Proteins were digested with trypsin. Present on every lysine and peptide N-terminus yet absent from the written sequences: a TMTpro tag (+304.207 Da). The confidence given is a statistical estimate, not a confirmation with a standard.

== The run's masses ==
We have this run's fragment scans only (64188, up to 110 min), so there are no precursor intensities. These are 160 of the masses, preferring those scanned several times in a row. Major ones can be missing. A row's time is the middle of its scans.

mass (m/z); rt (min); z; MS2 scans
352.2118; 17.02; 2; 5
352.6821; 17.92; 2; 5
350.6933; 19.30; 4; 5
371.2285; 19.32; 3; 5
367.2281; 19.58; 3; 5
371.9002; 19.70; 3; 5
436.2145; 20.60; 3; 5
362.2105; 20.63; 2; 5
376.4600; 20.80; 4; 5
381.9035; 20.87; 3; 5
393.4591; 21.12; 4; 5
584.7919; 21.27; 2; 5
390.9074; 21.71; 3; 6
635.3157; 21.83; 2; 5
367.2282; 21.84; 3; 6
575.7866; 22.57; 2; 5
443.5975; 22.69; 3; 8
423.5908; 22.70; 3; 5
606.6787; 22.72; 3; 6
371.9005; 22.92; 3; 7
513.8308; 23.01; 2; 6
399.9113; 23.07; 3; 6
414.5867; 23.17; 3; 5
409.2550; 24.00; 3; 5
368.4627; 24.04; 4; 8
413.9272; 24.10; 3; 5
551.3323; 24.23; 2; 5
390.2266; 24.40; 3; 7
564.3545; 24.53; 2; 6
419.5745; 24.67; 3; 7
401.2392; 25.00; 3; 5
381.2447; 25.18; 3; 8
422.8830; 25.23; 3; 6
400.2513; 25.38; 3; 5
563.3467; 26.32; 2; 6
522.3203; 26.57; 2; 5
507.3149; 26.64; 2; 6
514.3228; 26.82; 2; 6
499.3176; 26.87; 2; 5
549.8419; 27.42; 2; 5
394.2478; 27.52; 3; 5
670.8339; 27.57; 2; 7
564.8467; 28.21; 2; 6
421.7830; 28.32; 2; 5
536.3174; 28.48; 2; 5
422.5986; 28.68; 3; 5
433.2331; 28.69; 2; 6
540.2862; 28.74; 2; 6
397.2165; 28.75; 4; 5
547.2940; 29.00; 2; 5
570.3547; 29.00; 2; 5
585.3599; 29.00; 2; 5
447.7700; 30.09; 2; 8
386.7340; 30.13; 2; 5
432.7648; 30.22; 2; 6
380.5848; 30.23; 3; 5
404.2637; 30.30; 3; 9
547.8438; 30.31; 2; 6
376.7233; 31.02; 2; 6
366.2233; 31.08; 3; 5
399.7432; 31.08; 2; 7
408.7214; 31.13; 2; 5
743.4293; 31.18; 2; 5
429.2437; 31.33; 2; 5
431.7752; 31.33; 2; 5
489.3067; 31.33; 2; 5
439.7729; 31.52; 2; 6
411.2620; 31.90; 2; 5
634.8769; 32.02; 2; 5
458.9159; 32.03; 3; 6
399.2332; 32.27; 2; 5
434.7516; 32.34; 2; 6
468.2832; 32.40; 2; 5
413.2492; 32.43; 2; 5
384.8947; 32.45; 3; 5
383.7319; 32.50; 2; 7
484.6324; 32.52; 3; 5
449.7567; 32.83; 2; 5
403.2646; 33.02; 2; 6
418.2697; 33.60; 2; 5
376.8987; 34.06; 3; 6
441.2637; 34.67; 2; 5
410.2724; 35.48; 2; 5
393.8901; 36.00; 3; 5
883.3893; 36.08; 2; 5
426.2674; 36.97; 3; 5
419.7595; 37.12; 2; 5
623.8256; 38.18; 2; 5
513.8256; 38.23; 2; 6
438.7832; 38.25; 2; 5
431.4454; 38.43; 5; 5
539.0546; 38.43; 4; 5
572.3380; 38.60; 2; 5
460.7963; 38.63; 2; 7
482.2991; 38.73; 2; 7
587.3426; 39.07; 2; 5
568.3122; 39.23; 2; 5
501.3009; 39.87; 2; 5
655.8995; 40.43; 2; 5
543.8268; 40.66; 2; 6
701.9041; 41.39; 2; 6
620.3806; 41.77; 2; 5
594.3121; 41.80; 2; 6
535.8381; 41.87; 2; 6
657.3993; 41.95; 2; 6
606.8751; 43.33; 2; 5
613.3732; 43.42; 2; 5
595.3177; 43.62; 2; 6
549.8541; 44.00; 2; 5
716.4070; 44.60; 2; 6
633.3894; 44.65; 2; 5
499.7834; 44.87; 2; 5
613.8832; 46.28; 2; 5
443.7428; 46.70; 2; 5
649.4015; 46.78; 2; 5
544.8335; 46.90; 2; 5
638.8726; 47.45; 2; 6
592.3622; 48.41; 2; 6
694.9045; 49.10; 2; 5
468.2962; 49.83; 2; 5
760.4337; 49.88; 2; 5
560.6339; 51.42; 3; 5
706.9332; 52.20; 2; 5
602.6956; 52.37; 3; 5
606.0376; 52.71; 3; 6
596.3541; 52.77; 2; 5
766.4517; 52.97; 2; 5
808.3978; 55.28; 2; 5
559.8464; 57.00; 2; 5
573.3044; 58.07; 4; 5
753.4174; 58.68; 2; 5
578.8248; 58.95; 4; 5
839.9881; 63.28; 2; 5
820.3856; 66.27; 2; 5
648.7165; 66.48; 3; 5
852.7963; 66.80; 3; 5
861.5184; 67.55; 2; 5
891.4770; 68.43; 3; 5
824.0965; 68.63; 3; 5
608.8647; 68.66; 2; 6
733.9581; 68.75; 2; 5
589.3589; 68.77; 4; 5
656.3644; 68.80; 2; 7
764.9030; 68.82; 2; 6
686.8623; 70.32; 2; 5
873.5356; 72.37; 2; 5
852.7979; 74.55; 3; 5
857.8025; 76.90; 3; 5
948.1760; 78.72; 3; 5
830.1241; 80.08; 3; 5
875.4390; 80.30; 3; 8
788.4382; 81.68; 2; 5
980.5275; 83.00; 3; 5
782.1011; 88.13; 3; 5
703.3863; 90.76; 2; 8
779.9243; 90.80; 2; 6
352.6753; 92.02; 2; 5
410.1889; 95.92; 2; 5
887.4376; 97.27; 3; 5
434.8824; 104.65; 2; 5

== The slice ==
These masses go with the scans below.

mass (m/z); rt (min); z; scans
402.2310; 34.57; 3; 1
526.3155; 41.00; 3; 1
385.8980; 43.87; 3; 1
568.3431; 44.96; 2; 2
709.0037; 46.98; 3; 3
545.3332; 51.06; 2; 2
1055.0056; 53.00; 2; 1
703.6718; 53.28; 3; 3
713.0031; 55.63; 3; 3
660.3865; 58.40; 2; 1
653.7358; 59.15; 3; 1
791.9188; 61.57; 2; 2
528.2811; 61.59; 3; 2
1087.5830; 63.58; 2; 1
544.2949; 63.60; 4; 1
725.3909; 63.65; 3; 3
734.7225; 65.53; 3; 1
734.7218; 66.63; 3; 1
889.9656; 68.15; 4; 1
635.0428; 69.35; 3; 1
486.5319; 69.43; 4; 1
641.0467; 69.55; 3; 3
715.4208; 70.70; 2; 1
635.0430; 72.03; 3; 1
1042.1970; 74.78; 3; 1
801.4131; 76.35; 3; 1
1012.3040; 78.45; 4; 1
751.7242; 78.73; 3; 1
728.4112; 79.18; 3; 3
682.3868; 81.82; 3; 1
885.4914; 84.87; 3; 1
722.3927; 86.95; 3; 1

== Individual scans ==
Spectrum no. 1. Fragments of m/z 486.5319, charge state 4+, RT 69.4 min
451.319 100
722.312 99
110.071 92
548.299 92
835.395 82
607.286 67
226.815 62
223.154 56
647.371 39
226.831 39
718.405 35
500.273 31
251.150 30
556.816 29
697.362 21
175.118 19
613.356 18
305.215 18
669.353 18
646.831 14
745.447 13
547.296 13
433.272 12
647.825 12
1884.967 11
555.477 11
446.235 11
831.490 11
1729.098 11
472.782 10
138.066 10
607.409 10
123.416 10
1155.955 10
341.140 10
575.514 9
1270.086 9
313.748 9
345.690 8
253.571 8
Identified fragments: 451.32 y(1), 607.41 y(3), 500.27 y(7)^2, 556.82 y(8)^2, 613.36 y(9)^2, 433.27 b(2), 548.30 b(3), 647.37 b(4), 718.41 b(5), 831.49 b(6), 305.22 tag ion
Match: GADVALIGTPDGVK plus a sodium ion in place of a proton (+21.982 Da), site not determined
P(correct): 0.90
Close rivals: none found

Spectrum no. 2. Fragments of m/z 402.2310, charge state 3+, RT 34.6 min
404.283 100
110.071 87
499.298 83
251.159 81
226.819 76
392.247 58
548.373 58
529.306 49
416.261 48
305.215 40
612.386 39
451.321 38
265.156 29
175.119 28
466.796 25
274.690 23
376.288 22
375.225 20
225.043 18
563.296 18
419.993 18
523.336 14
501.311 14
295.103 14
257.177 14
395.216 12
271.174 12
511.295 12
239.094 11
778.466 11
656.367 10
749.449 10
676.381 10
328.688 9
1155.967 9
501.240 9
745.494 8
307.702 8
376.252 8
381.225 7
Identified fragments: 175.12 y(1), 416.26 y(4), 563.30 y(5), 676.38 y(6), 392.25 b(1), 529.31 b(2), 265.16 b(2)^2, 395.22 b(4)^2, 499.30 y(5)-64, 612.39 y(6)-64, 511.30 b(2)-18, 501.31 a(2), 110.07 immonium H, 305.22 tag ion
Match: SHLM[Oxidation]GIAR
P(correct): 0.99
Close rivals: none found

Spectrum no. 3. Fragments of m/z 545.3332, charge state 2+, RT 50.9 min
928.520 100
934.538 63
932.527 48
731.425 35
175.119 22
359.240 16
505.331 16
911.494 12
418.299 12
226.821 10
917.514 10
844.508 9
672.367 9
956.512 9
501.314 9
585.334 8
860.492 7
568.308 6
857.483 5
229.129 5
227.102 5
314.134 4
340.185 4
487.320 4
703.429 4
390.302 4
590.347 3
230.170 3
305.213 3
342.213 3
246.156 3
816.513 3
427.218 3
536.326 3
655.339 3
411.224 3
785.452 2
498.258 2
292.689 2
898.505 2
Identified fragments: 175.12 y(1), 246.16 y(2), 359.24 y(3), 585.33 y(5), 672.37 y(6), 418.30 b(1), 505.33 b(2), 731.43 b(4), 844.51 b(5), 229.13 y(2)-17, 342.21 y(3)-17, 568.31 y(5)-17, 655.34 y(6)-17, 487.32 b(2)-18, 390.30 a(1), 703.43 a(4), 816.51 a(5), 536.33 prec-18^2, 314.13 int SPE, 340.19 int PEI, 411.22 int PEIA, 427.22 int SPEI, 305.21 tag ion
Match: LSPEIAR
P(correct): 0.98
Close rivals: none found

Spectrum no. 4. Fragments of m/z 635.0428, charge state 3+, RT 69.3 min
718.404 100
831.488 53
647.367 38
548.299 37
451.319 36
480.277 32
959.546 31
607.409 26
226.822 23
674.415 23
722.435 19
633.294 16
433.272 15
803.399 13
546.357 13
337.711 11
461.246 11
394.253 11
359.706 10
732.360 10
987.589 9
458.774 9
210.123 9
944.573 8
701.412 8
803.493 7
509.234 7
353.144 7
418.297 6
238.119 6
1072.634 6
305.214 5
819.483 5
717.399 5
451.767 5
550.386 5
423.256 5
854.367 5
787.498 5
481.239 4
Against scan 1, the neutral mass is about 39.99 Da lighter. The peaks in common include scan 1's b(2), b(3), b(4), b(5), b(6), y(1) and y(3). Moved by the same mass, divided by the ion's charge: scan 1's y(7)^2 to 480.28.
Identified fragments: 451.32 y(1), 550.39 y(2), 607.41 y(3), 722.44 y(4), 819.48 y(5), 451.77 y(6)^2, 959.55 y(7), 480.28 y(7)^2, 1072.63 y(8), 433.27 b(2), 548.30 b(3), 647.37 b(4), 718.40 b(5), 831.49 b(6), 944.57 b(7), 803.49 a(6), 238.12 int GT[Dehydrated]P, 353.14 int GT[Dehydrated]PD, 305.21 tag ion
Match: GADVALIGT[Dehydrated]PDGVK
P(correct): 0.90
Close rivals: none found

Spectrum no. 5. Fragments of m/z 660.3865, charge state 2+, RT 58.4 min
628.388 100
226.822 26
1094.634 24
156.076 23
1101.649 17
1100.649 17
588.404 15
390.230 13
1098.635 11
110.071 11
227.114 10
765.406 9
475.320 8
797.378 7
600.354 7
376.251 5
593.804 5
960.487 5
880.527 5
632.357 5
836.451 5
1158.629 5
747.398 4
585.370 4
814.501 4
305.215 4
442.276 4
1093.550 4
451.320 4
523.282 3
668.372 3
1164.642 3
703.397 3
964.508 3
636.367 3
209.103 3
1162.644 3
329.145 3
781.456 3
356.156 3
Identified fragments: 376.25 b(1), 475.32 b(2), 588.40 b(3), 814.50 b(5), 442.28 y(4)-64, 668.37 y(6)-64, 781.46 y(7)-64, 880.53 y(8)-64, 628.39 prec-64^2, 305.22 tag ion
Match: AVLPEM[Oxidation]IAR
P(correct): 0.90
Close rivals: none found

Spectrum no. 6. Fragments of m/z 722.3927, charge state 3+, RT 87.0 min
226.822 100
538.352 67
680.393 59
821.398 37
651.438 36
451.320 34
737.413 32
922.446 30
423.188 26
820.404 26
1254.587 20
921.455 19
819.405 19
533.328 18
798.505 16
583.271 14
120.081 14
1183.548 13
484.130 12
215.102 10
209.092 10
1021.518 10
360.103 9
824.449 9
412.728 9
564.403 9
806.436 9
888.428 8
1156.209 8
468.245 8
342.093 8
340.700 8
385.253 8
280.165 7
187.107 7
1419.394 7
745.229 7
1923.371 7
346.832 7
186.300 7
Identified fragments: 451.32 y(1), 538.35 y(2), 651.44 y(3), 798.51 y(4), 533.33 b(2), 680.39 b(3), 737.41 b(4), 824.45 b(5), 1183.55 b(8), 1254.59 b(9), 806.44 b(5)-18, 342.09 int EDD-18, 360.10 int EDD, 120.08 immonium F
Match: DLFGSEDDALFLSK
P(correct): 0.99
Close rivals: none found

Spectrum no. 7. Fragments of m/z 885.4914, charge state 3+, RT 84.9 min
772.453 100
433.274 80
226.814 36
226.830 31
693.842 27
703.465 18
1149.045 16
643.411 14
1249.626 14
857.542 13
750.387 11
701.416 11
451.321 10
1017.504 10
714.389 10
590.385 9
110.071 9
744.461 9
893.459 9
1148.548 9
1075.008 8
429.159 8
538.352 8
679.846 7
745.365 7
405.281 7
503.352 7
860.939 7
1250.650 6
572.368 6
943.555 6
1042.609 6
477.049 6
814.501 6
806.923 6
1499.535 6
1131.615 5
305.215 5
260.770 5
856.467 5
Identified fragments: 451.32 y(1), 538.35 y(2), 701.42 y(3), 814.50 y(4), 943.56 y(5), 1042.61 y(6), 893.46 b(6), 1249.63 b(9), 693.84 b(10)^2, 750.39 b(11)^2, 806.92 b(12)^2, 856.47 b(13)^2, 110.07 immonium H, 305.22 tag ion
Match: SDLSADINEHLIVELYSK
P(correct): 0.99
Close rivals: none found

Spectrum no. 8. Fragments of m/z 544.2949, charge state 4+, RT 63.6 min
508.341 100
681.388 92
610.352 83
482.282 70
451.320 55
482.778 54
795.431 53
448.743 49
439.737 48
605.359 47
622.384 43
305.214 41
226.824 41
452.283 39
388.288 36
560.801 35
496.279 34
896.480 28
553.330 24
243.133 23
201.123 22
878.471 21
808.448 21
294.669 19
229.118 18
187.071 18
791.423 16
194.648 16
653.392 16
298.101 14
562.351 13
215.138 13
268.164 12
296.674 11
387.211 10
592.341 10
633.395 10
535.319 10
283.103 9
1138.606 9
Identified fragments: 451.32 y(1), 508.34 y(2), 622.38 y(3), 808.45 y(5), 452.28 b(1), 553.33 b(2), 610.35 b(3), 681.39 b(4), 795.43 b(5), 896.48 b(6), 1138.61 b(8), 605.36 y(3)-17, 791.42 y(5)-17, 535.32 b(2)-18, 592.34 b(3)-18, 878.47 b(6)-18, 653.39 a(4), 187.07 int EG, 201.12 int EV-28, 215.14 int TL, 229.12 int EV, 243.13 int LE, 305.21 tag ion
Match: FTGANTLEVEGENGK
P(correct): 0.99
Close rivals: none found

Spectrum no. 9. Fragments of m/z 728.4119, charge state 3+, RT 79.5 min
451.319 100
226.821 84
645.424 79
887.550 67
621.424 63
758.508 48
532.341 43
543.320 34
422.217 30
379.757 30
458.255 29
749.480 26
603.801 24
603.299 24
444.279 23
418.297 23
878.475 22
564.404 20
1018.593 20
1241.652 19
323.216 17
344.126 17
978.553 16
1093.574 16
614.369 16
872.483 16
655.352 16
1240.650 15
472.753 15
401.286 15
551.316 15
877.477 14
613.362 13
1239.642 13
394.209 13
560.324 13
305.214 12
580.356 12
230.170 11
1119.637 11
Identified fragments: 451.32 y(1), 564.40 y(2), 621.42 y(3), 749.48 y(5), 532.34 b(2), 645.42 b(3), 758.51 b(4), 887.55 b(5), 1018.59 b(6), 1119.64 b(7), 305.21 tag ion
Match: VQIIEMTEGEGAGIK
P(correct): 0.99
Close rivals: none found

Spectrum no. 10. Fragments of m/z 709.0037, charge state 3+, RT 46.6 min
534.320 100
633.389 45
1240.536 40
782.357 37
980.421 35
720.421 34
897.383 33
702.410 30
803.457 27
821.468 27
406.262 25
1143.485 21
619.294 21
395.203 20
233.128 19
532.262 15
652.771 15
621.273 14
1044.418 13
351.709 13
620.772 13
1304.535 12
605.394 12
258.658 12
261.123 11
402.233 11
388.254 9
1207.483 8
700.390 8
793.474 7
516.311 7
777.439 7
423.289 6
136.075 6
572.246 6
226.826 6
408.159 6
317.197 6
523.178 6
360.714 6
Identified fragments: 395.20 y(3), 532.26 y(4), 619.29 y(5), 782.36 y(6), 897.38 y(7), 1044.42 y(8), 1207.48 y(9), 1304.54 y(10), 652.77 y(10)^2, 406.26 b(1), 534.32 b(2), 633.39 b(3), 720.42 b(4), 821.47 b(5), 980.42 y(8)-64, 1143.49 y(9)-64, 1240.54 y(10)-64, 620.77 y(10)-64^2, 516.31 b(2)-18, 702.41 b(4)-18, 803.46 b(5)-18, 605.39 a(3), 793.47 a(5), 233.13 int PY-28, 261.12 int PY, 408.16 int PYM[Oxidation], 136.08 immonium Y, 621.27 y(10)-64^2 13C
Match: TQVSTPYM[Oxidation]DYSHGYR
P(correct): 0.99
Close rivals: none found

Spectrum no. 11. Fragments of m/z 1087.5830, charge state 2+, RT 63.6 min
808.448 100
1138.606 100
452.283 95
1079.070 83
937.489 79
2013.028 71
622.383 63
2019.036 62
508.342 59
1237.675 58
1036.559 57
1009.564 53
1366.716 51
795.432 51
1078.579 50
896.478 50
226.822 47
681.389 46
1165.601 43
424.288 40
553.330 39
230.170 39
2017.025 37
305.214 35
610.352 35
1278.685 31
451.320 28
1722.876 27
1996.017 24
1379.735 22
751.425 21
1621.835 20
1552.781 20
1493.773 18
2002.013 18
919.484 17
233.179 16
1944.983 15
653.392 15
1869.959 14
The same neutral mass as scan 8, at another charge and at about the same time. The peaks in common include that scan's b(4), b(5), b(6), b(8), y(1), y(2), y(3) and y(5).
Identified fragments: 451.32 y(1), 508.34 y(2), 622.38 y(3), 751.43 y(4), 808.45 y(5), 937.49 y(6), 1036.56 y(7), 1165.60 y(8), 1278.69 y(9), 1379.74 y(10), 1493.77 y(11), 1621.84 y(13), 1722.88 y(14), 452.28 b(1), 553.33 b(2), 610.35 b(3), 681.39 b(4), 795.43 b(5), 896.48 b(6), 1009.56 b(7), 1138.61 b(8), 1237.68 b(9), 1366.72 b(10), 1552.78 b(12), 919.48 y(6)-18, 424.29 a(1), 653.39 a(4), 1078.58 prec-18^2, 1079.07 prec-17^2, 305.21 tag ion
Match: FTGANTLEVEGENGK
P(correct): 0.99
Close rivals: none found

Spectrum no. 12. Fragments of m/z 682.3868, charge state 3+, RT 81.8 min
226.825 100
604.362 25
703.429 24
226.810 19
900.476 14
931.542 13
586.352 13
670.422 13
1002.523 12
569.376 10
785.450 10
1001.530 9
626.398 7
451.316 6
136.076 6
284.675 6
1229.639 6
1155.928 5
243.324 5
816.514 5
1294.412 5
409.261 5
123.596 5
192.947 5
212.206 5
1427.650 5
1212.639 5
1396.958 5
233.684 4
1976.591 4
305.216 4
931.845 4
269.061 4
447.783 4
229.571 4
Identified fragments: 569.38 y(5), 670.42 y(6), 785.45 y(7), 900.48 y(8), 1001.53 y(9), 1229.64 y(11), 604.36 b(3), 703.43 b(4), 816.51 b(5), 931.54 b(6), 586.35 b(3)-18, 305.22 tag ion
Match: PTTVIDLTDDTPVVVR
P(correct): 0.99
Close rivals: none found

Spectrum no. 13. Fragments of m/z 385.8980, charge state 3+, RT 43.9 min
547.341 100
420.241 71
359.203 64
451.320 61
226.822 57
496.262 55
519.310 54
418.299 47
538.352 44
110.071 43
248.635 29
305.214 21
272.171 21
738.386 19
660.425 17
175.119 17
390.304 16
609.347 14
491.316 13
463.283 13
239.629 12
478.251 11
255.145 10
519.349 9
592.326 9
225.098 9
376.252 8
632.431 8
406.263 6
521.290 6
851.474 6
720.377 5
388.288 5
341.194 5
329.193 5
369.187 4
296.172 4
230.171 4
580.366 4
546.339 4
Identified fragments: 175.12 y(1), 272.17 y(2), 359.20 y(3), 496.26 y(4), 248.64 y(4)^2, 609.35 y(5), 738.39 y(6), 418.30 b(1), 547.34 b(2), 660.43 b(3), 255.15 y(2)-17, 341.19 y(3)-18, 478.25 y(4)-18, 239.63 y(4)-18^2, 592.33 y(5)-17, 296.17 y(5)-18^2, 720.38 y(6)-18, 390.30 a(1), 519.35 a(2), 632.43 a(3), 225.10 int HS, 110.07 immonium H, 305.21 tag ion
Match: LEIHSPR
P(correct): 0.99
Close rivals: none found

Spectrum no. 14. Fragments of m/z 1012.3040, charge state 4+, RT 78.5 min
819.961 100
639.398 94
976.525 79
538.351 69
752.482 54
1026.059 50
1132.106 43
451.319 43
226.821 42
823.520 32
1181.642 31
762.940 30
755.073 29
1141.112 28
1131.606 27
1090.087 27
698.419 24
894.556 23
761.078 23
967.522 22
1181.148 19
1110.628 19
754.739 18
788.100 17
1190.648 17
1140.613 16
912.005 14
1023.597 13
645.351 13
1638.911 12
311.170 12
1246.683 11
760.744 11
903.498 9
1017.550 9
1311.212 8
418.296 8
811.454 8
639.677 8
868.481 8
Identified fragments: 451.32 y(1), 538.35 y(2), 639.40 y(3), 752.48 y(4), 823.52 y(5), 894.56 y(6), 1023.60 y(7), 1110.63 y(8), 418.30 b(1), 698.42 b(7)^2, 762.94 b(8)^2, 1638.91 b(9), 819.96 b(9)^2, 868.48 b(10)^2, 912.01 b(11)^2, 976.53 b(12)^2, 1026.06 b(13)^2, 1090.09 b(14)^2, 1140.61 b(15)^2, 1246.68 b(17)^2, 811.45 b(9)-17^2, 903.50 b(11)-17^2, 967.52 b(12)-18^2, 1017.55 b(13)-17^2, 1131.61 b(15)-18^2, 1132.11 b(15)-17^2, 1181.15 b(16)-18^2, 1181.64 b(16)-17^2, 1141.11 b(15)^2 13C
Match: IKSETLDENPSEVQTVLQSTQSEAALTSK
P(correct): 0.99
Close rivals: none found

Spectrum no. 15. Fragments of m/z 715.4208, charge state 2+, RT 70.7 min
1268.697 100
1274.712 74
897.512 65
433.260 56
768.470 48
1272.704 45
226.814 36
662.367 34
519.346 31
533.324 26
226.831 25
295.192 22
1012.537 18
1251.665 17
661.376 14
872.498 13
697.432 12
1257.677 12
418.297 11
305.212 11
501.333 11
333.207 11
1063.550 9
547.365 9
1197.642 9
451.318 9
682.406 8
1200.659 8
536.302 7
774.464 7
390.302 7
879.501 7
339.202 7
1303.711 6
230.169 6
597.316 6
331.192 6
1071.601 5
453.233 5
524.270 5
Identified fragments: 768.47 y(7), 897.51 y(8), 1012.54 y(9), 418.30 b(1), 533.32 b(2), 662.37 b(3), 872.50 b(5), 1071.60 b(7), 879.50 y(8)-18, 390.30 a(1), 339.20 int PLQ, 305.21 tag ion
Match: LDEPLQAALR
P(correct): 0.99
Close rivals: none found

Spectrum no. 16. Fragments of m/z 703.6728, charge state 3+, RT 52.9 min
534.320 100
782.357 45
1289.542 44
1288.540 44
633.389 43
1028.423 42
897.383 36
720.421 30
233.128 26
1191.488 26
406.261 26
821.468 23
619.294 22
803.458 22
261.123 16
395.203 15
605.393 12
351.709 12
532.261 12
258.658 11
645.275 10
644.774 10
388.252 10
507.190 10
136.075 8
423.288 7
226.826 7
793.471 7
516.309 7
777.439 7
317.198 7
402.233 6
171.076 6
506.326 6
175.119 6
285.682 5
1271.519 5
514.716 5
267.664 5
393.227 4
Compared with scan 10, this peptide measures about 15.99 Da lighter. Recurring here: that scan's b(3), b(4), b(5), y(3), y(4), y(5), y(6) and y(7). Shifted by that mass, divided by the ion's charge: scan 10's y(8) to 1028.42, y(9) to 1191.49, y(10) to 1288.54, y(10)^2 to 644.77.
Identified fragments: 175.12 y(1), 395.20 y(3), 532.26 y(4), 619.29 y(5), 782.36 y(6), 897.38 y(7), 1028.42 y(8), 514.72 y(8)^2, 1191.49 y(9), 1288.54 y(10), 644.77 y(10)^2, 406.26 b(1), 534.32 b(2), 633.39 b(3), 720.42 b(4), 821.47 b(5), 1271.52 y(10)-17, 516.31 b(2)-18, 803.46 b(5)-18, 506.33 a(2), 605.39 a(3), 793.47 a(5), 233.13 int PY-28, 261.12 int PY, 507.19 int PYMD, 136.08 immonium Y, 645.28 y(10)^2 13C, 1289.54 y(10) 13C
Match: TQVSTPYMDYSHGYR
P(correct): 0.99
Close rivals: none found

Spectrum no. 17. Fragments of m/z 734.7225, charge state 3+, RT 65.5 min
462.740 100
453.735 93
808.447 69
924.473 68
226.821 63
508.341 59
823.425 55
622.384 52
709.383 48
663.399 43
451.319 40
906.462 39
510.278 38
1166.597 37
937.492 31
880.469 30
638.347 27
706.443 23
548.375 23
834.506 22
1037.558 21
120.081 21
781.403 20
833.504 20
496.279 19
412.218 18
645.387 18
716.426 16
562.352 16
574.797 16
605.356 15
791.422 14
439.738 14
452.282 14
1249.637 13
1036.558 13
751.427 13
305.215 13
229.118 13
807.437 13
Compared with scan 11, this peptide measures about 27.99 Da heavier. Recurring here: that scan's b(1), y(1), y(2), y(3), y(4), y(5), y(6) and y(7). Moved by the same mass: scan 11's b(3) to 638.35, b(4) to 709.38, b(5) to 823.43, b(6) to 924.47, b(7) to 1037.56.
Identified fragments: 451.32 y(1), 508.34 y(2), 622.38 y(3), 751.43 y(4), 808.45 y(5), 937.49 y(6), 1036.56 y(7), 452.28 b(1), 638.35 b(3), 709.38 b(4), 823.43 b(5), 924.47 b(6), 1037.56 b(7), 1166.60 b(8), 605.36 y(3)-17, 791.42 y(5)-17, 906.46 b(6)-18, 229.12 int EV, 120.08 immonium F, 305.22 tag ion
Match: FT[Formyl]GANTLEVEGENGK
P(correct): 0.90
Close rivals: none found

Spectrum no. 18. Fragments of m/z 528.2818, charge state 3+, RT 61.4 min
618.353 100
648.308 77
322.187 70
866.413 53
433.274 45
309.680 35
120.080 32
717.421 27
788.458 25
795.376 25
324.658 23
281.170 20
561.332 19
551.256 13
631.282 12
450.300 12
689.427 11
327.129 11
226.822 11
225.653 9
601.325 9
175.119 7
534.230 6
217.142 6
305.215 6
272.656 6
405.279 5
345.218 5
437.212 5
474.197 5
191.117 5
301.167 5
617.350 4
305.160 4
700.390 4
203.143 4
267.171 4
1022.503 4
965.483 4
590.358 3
Identified fragments: 175.12 y(1), 322.19 y(2), 437.21 y(3), 551.26 y(4), 648.31 y(5), 324.66 y(5)^2, 795.38 y(6), 866.41 y(7), 965.48 y(8), 1022.50 y(9), 433.27 b(1), 561.33 b(2), 618.35 b(3), 717.42 b(4), 788.46 b(5), 305.16 y(2)-17, 534.23 y(4)-17, 631.28 y(5)-17, 601.33 b(3)-17, 700.39 b(4)-17, 405.28 a(1), 590.36 a(3), 689.43 a(4), 327.13 int PND, 474.20 int FPND, 120.08 immonium F, 305.22 tag ion
Match: QQGVAFPNDFR
P(correct): 0.99
Close rivals: none found

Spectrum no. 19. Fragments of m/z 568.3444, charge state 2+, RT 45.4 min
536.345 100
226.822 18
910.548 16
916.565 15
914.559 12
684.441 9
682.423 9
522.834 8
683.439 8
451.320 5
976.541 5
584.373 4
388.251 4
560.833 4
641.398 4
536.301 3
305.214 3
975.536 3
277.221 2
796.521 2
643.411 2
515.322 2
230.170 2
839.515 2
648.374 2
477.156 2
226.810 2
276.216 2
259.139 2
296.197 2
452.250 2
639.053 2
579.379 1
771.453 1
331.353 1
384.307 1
Identified fragments: 684.44 y(6), 452.25 b(1), 648.37 b(3), 259.14 y(2)-17, 584.37 b(3)-64, 683.44 b(4)-64, 796.52 b(5)-64, 536.35 prec-64^2, 305.21 tag ion
Match: M[Oxidation]PVVITR
P(correct): 0.90
Close rivals: none found

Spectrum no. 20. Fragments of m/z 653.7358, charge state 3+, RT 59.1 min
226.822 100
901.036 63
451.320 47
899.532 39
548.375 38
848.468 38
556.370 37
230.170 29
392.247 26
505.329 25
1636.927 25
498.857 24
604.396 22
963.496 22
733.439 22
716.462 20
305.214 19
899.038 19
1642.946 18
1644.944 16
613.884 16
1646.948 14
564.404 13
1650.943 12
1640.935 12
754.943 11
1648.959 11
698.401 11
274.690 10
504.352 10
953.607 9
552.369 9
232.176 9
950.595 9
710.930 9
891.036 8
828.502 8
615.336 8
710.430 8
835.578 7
Identified fragments: 451.32 y(1), 564.40 y(2), 498.86 y(3)^2, 556.37 y(4)^2, 613.88 y(5)^2, 392.25 b(1), 505.33 b(2), 604.40 b(3), 733.44 b(4), 848.47 b(5), 963.50 b(6), 698.40 b(7)^2, 754.94 b(8)^2, 305.21 tag ion
Match: SLVES[Formyl]DKLK
P(correct): 0.90
Close rivals: none found

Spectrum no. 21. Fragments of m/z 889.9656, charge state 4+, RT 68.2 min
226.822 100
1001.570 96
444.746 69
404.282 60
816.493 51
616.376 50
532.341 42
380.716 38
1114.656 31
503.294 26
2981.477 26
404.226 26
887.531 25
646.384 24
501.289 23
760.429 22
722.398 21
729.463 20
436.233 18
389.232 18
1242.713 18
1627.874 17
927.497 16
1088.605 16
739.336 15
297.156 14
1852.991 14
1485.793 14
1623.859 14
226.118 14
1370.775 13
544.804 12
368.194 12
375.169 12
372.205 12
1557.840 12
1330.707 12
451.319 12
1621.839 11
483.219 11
Identified fragments: 404.23 y(3), 503.29 y(4), 616.38 y(5), 729.46 y(6), 816.49 y(7), 887.53 y(8), 501.29 y(9)^2, 1114.66 y(10), 1242.71 y(11), 1370.78 y(12), 1485.79 y(13), 1627.87 y(15), 1852.99 y(17), 404.28 b(1), 532.34 b(2), 646.38 b(3), 760.43 b(4), 1001.57 b(6), 1088.61 b(7), 1330.71 b(10), 1557.84 b(13), 226.12 int PQ, 297.16 int PQA, 368.19 int PQAA, 375.17 int LGGM[Oxidation], 483.22 int PQAAD
Match: VQNNQISGGQLGGM[Oxidation]PQAADQQLNASIIVQTR
P(correct): 0.99
Close rivals: none found

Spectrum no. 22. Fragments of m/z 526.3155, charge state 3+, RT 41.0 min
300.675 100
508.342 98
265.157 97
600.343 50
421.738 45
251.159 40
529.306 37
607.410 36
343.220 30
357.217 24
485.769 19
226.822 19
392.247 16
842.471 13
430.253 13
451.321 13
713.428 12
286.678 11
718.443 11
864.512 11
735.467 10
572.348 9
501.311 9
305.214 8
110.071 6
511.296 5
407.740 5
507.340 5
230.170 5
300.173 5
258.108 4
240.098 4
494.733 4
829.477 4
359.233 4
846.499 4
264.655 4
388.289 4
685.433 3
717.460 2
Identified fragments: 451.32 y(1), 508.34 y(2), 607.41 y(3), 735.47 y(4), 864.51 y(5), 392.25 b(1), 529.31 b(2), 265.16 b(2)^2, 600.34 b(3), 300.68 b(3)^2, 713.43 b(4), 357.22 b(4)^2, 842.47 b(5), 421.74 b(5)^2, 485.77 b(6)^2, 717.46 y(4)-18, 718.44 y(4)-17, 846.50 y(5)-18, 511.30 b(2)-18, 501.31 a(2), 572.35 a(3), 685.43 a(4), 240.10 int EQ-18, 258.11 int EQ, 110.07 immonium H, 305.21 tag ion
Match: SHAIEQVGK
P(correct): 0.99
Close rivals: none found

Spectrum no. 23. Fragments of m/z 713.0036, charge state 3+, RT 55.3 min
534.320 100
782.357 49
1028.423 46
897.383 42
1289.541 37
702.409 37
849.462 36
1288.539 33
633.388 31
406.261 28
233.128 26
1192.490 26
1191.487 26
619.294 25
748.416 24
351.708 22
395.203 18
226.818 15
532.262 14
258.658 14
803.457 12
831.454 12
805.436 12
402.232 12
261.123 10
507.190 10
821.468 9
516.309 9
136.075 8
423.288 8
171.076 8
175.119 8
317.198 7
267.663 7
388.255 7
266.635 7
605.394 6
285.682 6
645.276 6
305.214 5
Against scan 16, this peptide measures about 27.99 Da heavier. Shared peaks include that scan's y(3), y(4), y(5), y(6), y(7), y(8), y(9) and y(10). Moved by the same mass: scan 16's b(4) to 748.42, b(5) to 849.46.
Identified fragments: 175.12 y(1), 395.20 y(3), 532.26 y(4), 266.64 y(4)^2, 619.29 y(5), 782.36 y(6), 897.38 y(7), 1028.42 y(8), 1191.49 y(9), 1288.54 y(10), 406.26 b(1), 534.32 b(2), 633.39 b(3), 748.42 b(4), 849.46 b(5), 516.31 b(2)-18, 831.45 b(5)-18, 605.39 a(3), 821.47 a(5), 233.13 int PY-28, 261.12 int PY, 507.19 int PYMD, 136.08 immonium Y, 305.21 tag ion, 1192.49 y(9) 13C, 1289.54 y(10) 13C
Match: TQVS[Formyl]TPYMDYSHGYR
P(correct): 0.75
Close rivals: TQVST[Formyl]PYMDYSHGYR, 0.10

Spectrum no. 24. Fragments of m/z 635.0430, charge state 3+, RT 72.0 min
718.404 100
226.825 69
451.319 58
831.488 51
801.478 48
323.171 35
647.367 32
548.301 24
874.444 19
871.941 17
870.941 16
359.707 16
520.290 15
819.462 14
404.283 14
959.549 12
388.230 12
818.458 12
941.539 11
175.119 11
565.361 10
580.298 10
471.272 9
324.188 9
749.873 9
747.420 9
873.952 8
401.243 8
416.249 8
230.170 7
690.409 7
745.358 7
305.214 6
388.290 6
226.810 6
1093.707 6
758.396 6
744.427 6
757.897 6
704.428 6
Same precursor as scan 4, but 3 min later. A modification may sit on another residue here, which would move the fragments between the two sites. Recurring here: scan 4's b(3), b(4), b(5), b(6), y(1) and y(7).
Identified fragments: 451.32 y(1), 704.43 y(4), 801.48 y(5), 401.24 y(5)^2, 959.55 y(7), 548.30 b(3), 647.37 b(4), 718.40 b(5), 831.49 b(6), 941.54 y(7)-18, 471.27 y(7)-18^2, 690.41 a(5), 305.21 tag ion
Match: GADVALIGTPD[Dehydrated]GVK
P(correct): 0.85
Close rivals: anything else, 0.15

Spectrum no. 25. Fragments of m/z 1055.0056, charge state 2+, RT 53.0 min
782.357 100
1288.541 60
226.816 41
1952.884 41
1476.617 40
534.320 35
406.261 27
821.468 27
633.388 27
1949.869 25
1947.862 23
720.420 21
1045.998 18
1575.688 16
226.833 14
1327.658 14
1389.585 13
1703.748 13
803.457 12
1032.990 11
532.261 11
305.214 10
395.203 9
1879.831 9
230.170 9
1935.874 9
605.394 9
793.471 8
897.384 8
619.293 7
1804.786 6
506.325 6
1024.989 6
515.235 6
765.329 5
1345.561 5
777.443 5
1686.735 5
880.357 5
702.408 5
The same neutral mass as scan 16, at another charge and at about the same time. Recurring here: scan 16's b(4), b(5), y(3), y(4), y(5), y(6), y(7) and y(10).
Identified fragments: 395.20 y(3), 532.26 y(4), 619.29 y(5), 782.36 y(6), 897.38 y(7), 1288.54 y(10), 1389.59 y(11), 1476.62 y(12), 1575.69 y(13), 1703.75 y(14), 406.26 b(1), 534.32 b(2), 633.39 b(3), 720.42 b(4), 821.47 b(5), 1327.66 b(9), 515.24 y(4)-17, 765.33 y(6)-17, 880.36 y(7)-17, 702.41 b(4)-18, 803.46 b(5)-18, 506.33 a(2), 605.39 a(3), 793.47 a(5), 1046.00 prec-18^2, 305.21 tag ion
Match: TQVSTPYMDYSHGYR
P(correct): 0.99
Close rivals: none found

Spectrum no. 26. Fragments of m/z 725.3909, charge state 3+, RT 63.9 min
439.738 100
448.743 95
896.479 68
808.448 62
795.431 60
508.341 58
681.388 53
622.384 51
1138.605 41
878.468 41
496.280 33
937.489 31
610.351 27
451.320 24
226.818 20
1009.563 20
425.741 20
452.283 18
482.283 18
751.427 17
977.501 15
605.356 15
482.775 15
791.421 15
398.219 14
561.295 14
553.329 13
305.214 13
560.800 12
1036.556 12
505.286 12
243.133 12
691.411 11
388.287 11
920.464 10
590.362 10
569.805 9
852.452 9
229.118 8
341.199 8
The same neutral mass as scan 8, at another charge and at about the same time. Recurring here: scan 8's b(4), b(5), b(6), b(8), y(1), y(2), y(3) and y(5).
Identified fragments: 451.32 y(1), 508.34 y(2), 622.38 y(3), 751.43 y(4), 808.45 y(5), 937.49 y(6), 1036.56 y(7), 452.28 b(1), 553.33 b(2), 610.35 b(3), 681.39 b(4), 795.43 b(5), 896.48 b(6), 1009.56 b(7), 1138.61 b(8), 605.36 y(3)-17, 791.42 y(5)-17, 920.46 y(6)-17, 878.47 b(6)-18, 229.12 int EV, 243.13 int LE, 305.21 tag ion
Match: FTGANTLEVEGENGK
P(correct): 0.99
Close rivals: none found

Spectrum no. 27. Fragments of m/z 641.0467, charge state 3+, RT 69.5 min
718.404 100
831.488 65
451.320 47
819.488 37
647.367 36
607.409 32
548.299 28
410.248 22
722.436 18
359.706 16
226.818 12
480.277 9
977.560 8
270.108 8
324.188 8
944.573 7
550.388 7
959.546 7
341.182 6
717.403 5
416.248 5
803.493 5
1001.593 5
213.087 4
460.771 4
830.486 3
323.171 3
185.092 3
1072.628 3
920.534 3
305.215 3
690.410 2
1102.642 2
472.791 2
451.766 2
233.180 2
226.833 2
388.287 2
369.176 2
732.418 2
Relative to scan 24, the neutral mass is about 18.01 Da heavier. Recurring here: that scan's b(3), b(4), b(5), b(6) and y(1). Moved by the same mass, divided by the ion's charge: that scan's y(4) to 722.44, y(5) to 819.49, y(5)^2 to 410.25, y(7) to 977.56.
Identified fragments: 451.32 y(1), 550.39 y(2), 607.41 y(3), 722.44 y(4), 819.49 y(5), 410.25 y(5)^2, 920.53 y(6), 460.77 y(6)^2, 977.56 y(7), 548.30 b(3), 647.37 b(4), 718.40 b(5), 831.49 b(6), 944.57 b(7), 1001.59 b(8), 1102.64 b(9), 451.77 y(6)-18^2, 959.55 y(7)-18, 480.28 y(7)-18^2, 1072.63 y(8)-18, 690.41 a(5), 803.49 a(6), 185.09 int PD-28, 213.09 int PD, 270.11 int PDG, 369.18 int PDGV, 305.22 tag ion
Match: GADVALIGTPDGVK
P(correct): 0.99
Close rivals: none found

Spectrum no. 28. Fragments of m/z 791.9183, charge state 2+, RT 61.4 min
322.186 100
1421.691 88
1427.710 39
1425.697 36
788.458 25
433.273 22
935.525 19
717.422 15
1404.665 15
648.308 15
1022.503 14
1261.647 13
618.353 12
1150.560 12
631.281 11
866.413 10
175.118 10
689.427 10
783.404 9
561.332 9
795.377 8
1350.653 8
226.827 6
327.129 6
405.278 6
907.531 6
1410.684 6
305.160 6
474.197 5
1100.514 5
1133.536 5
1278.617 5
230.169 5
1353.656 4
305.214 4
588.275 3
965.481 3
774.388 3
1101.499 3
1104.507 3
The same neutral mass as scan 18, at another charge and at about the same time. The peaks in common include scan 18's b(5), y(1), y(2), y(5), y(6), y(7), y(8) and y(9).
Identified fragments: 175.12 y(1), 322.19 y(2), 648.31 y(5), 795.38 y(6), 866.41 y(7), 965.48 y(8), 1022.50 y(9), 1150.56 y(10), 433.27 b(1), 561.33 b(2), 618.35 b(3), 717.42 b(4), 788.46 b(5), 935.53 b(6), 1261.65 b(9), 305.16 y(2)-17, 631.28 y(5)-17, 1133.54 y(10)-17, 405.28 a(1), 689.43 a(4), 907.53 a(6), 783.40 prec-17^2, 327.13 int PND, 474.20 int FPND, 305.21 tag ion
Match: QQGVAFPNDFR
P(correct): 0.99
Close rivals: none found

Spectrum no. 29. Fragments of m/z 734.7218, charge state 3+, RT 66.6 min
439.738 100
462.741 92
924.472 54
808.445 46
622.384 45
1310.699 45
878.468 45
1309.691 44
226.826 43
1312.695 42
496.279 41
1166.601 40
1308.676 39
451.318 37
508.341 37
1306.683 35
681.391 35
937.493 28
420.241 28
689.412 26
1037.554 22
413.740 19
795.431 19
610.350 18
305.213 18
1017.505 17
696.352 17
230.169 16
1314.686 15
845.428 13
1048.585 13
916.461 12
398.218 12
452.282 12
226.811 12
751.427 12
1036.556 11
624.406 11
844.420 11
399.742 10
The same precursor as scan 17. A modification may sit on another residue here, which would move the fragments between the two sites. Recurring here: that scan's b(8), y(1), y(2), y(3), y(4), y(5), y(6) and y(7).
Identified fragments: 451.32 y(1), 508.34 y(2), 622.38 y(3), 751.43 y(4), 808.45 y(5), 937.49 y(6), 1036.56 y(7), 452.28 b(1), 610.35 b(3), 681.39 b(4), 795.43 b(5), 924.47 b(6), 1037.55 b(7), 1166.60 b(8), 305.21 tag ion
Match: FTGANT[Formyl]LEVEGENGK
P(correct): 0.90
Close rivals: none found

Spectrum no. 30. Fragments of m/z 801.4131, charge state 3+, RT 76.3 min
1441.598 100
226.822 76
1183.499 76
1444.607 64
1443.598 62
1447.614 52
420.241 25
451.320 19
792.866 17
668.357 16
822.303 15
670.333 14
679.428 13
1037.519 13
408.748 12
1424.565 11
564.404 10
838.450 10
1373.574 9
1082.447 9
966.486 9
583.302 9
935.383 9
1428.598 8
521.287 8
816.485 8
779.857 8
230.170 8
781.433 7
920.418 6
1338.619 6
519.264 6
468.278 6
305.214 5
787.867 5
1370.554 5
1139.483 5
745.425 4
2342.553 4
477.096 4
Identified fragments: 451.32 y(1), 564.40 y(2), 679.43 y(3), 816.49 y(4), 408.75 y(4)^2, 468.28 b(1), 583.30 b(2), 670.33 b(3), 966.49 b(6), 1037.52 b(7), 1338.62 b(9), 305.21 tag ion
Match: YDSPAQAWDTFHDIK
P(correct): 0.99
Close rivals: none found

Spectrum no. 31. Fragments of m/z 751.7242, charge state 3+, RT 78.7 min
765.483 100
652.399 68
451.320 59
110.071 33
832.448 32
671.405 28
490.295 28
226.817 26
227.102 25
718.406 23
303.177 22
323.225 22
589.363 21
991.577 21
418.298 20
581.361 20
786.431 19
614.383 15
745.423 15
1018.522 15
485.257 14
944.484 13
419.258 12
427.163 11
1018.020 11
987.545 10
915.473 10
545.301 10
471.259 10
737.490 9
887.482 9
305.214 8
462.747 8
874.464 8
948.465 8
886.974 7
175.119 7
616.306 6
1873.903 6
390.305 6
Identified fragments: 451.32 y(1), 614.38 y(2), 671.41 y(3), 786.43 y(4), 915.47 y(5), 418.30 b(1), 581.36 b(2), 652.40 b(3), 765.48 b(4), 991.58 b(6), 390.31 a(1), 737.49 a(4), 227.10 int PE, 305.21 tag ion
Match: IYALPEMSEEDGYK
P(correct): 0.99
Close rivals: none found

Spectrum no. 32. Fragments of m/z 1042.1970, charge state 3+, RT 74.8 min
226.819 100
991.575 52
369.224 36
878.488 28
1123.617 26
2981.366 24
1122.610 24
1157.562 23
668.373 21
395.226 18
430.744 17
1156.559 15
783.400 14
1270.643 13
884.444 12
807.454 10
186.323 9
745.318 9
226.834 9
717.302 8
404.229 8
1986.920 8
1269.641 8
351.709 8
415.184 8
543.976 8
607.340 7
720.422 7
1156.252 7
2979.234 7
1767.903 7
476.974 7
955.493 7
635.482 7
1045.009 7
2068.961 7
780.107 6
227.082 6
Identified fragments: no ion series assigned
Match: unassigned

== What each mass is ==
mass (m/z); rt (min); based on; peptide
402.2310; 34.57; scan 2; SHLM[Oxidation]GIAR
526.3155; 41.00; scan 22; SHAIEQVGK
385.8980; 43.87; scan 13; LEIHSPR
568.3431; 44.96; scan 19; M[Oxidation]PVVITR
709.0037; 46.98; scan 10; TQVSTPYM[Oxidation]DYSHGYR
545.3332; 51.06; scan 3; LSPEIAR
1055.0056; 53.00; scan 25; TQVSTPYMDYSHGYR
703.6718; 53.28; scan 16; TQVSTPYMDYSHGYR
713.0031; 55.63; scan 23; TQVS[Formyl]TPYMDYSHGYR (site uncertain)
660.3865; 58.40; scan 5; AVLPEM[Oxidation]IAR
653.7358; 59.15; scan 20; SLVES[Formyl]DKLK
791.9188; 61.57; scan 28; QQGVAFPNDFR
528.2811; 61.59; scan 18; QQGVAFPNDFR
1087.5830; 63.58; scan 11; FTGANTLEVEGENGK
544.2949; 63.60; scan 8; FTGANTLEVEGENGK
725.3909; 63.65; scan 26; FTGANTLEVEGENGK
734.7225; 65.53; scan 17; FT[Formyl]GANTLEVEGENGK
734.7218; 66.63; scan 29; FTGANT[Formyl]LEVEGENGK
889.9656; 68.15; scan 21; VQNNQISGGQLGGM[Oxidation]PQAADQQLNASIIVQTR
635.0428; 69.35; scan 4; GADVALIGT[Dehydrated]PDGVK
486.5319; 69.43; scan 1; GADVALIGTPDGVK with a sodium ion in place of a proton (+21.982 Da); the site is not settled
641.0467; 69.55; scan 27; GADVALIGTPDGVK
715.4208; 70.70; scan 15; LDEPLQAALR
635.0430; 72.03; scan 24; GADVALIGTPD[Dehydrated]GVK
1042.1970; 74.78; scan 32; unknown
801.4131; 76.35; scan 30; YDSPAQAWDTFHDIK
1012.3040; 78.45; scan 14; IKSETLDENPSEVQTVLQSTQSEAALTSK
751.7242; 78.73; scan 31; IYALPEMSEEDGYK
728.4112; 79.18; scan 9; VQIIEMTEGEGAGIK
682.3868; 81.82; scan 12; PTTVIDLTDDTPVVVR
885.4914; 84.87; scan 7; SDLSADINEHLIVELYSK
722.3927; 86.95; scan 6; DLFGSEDDALFLSK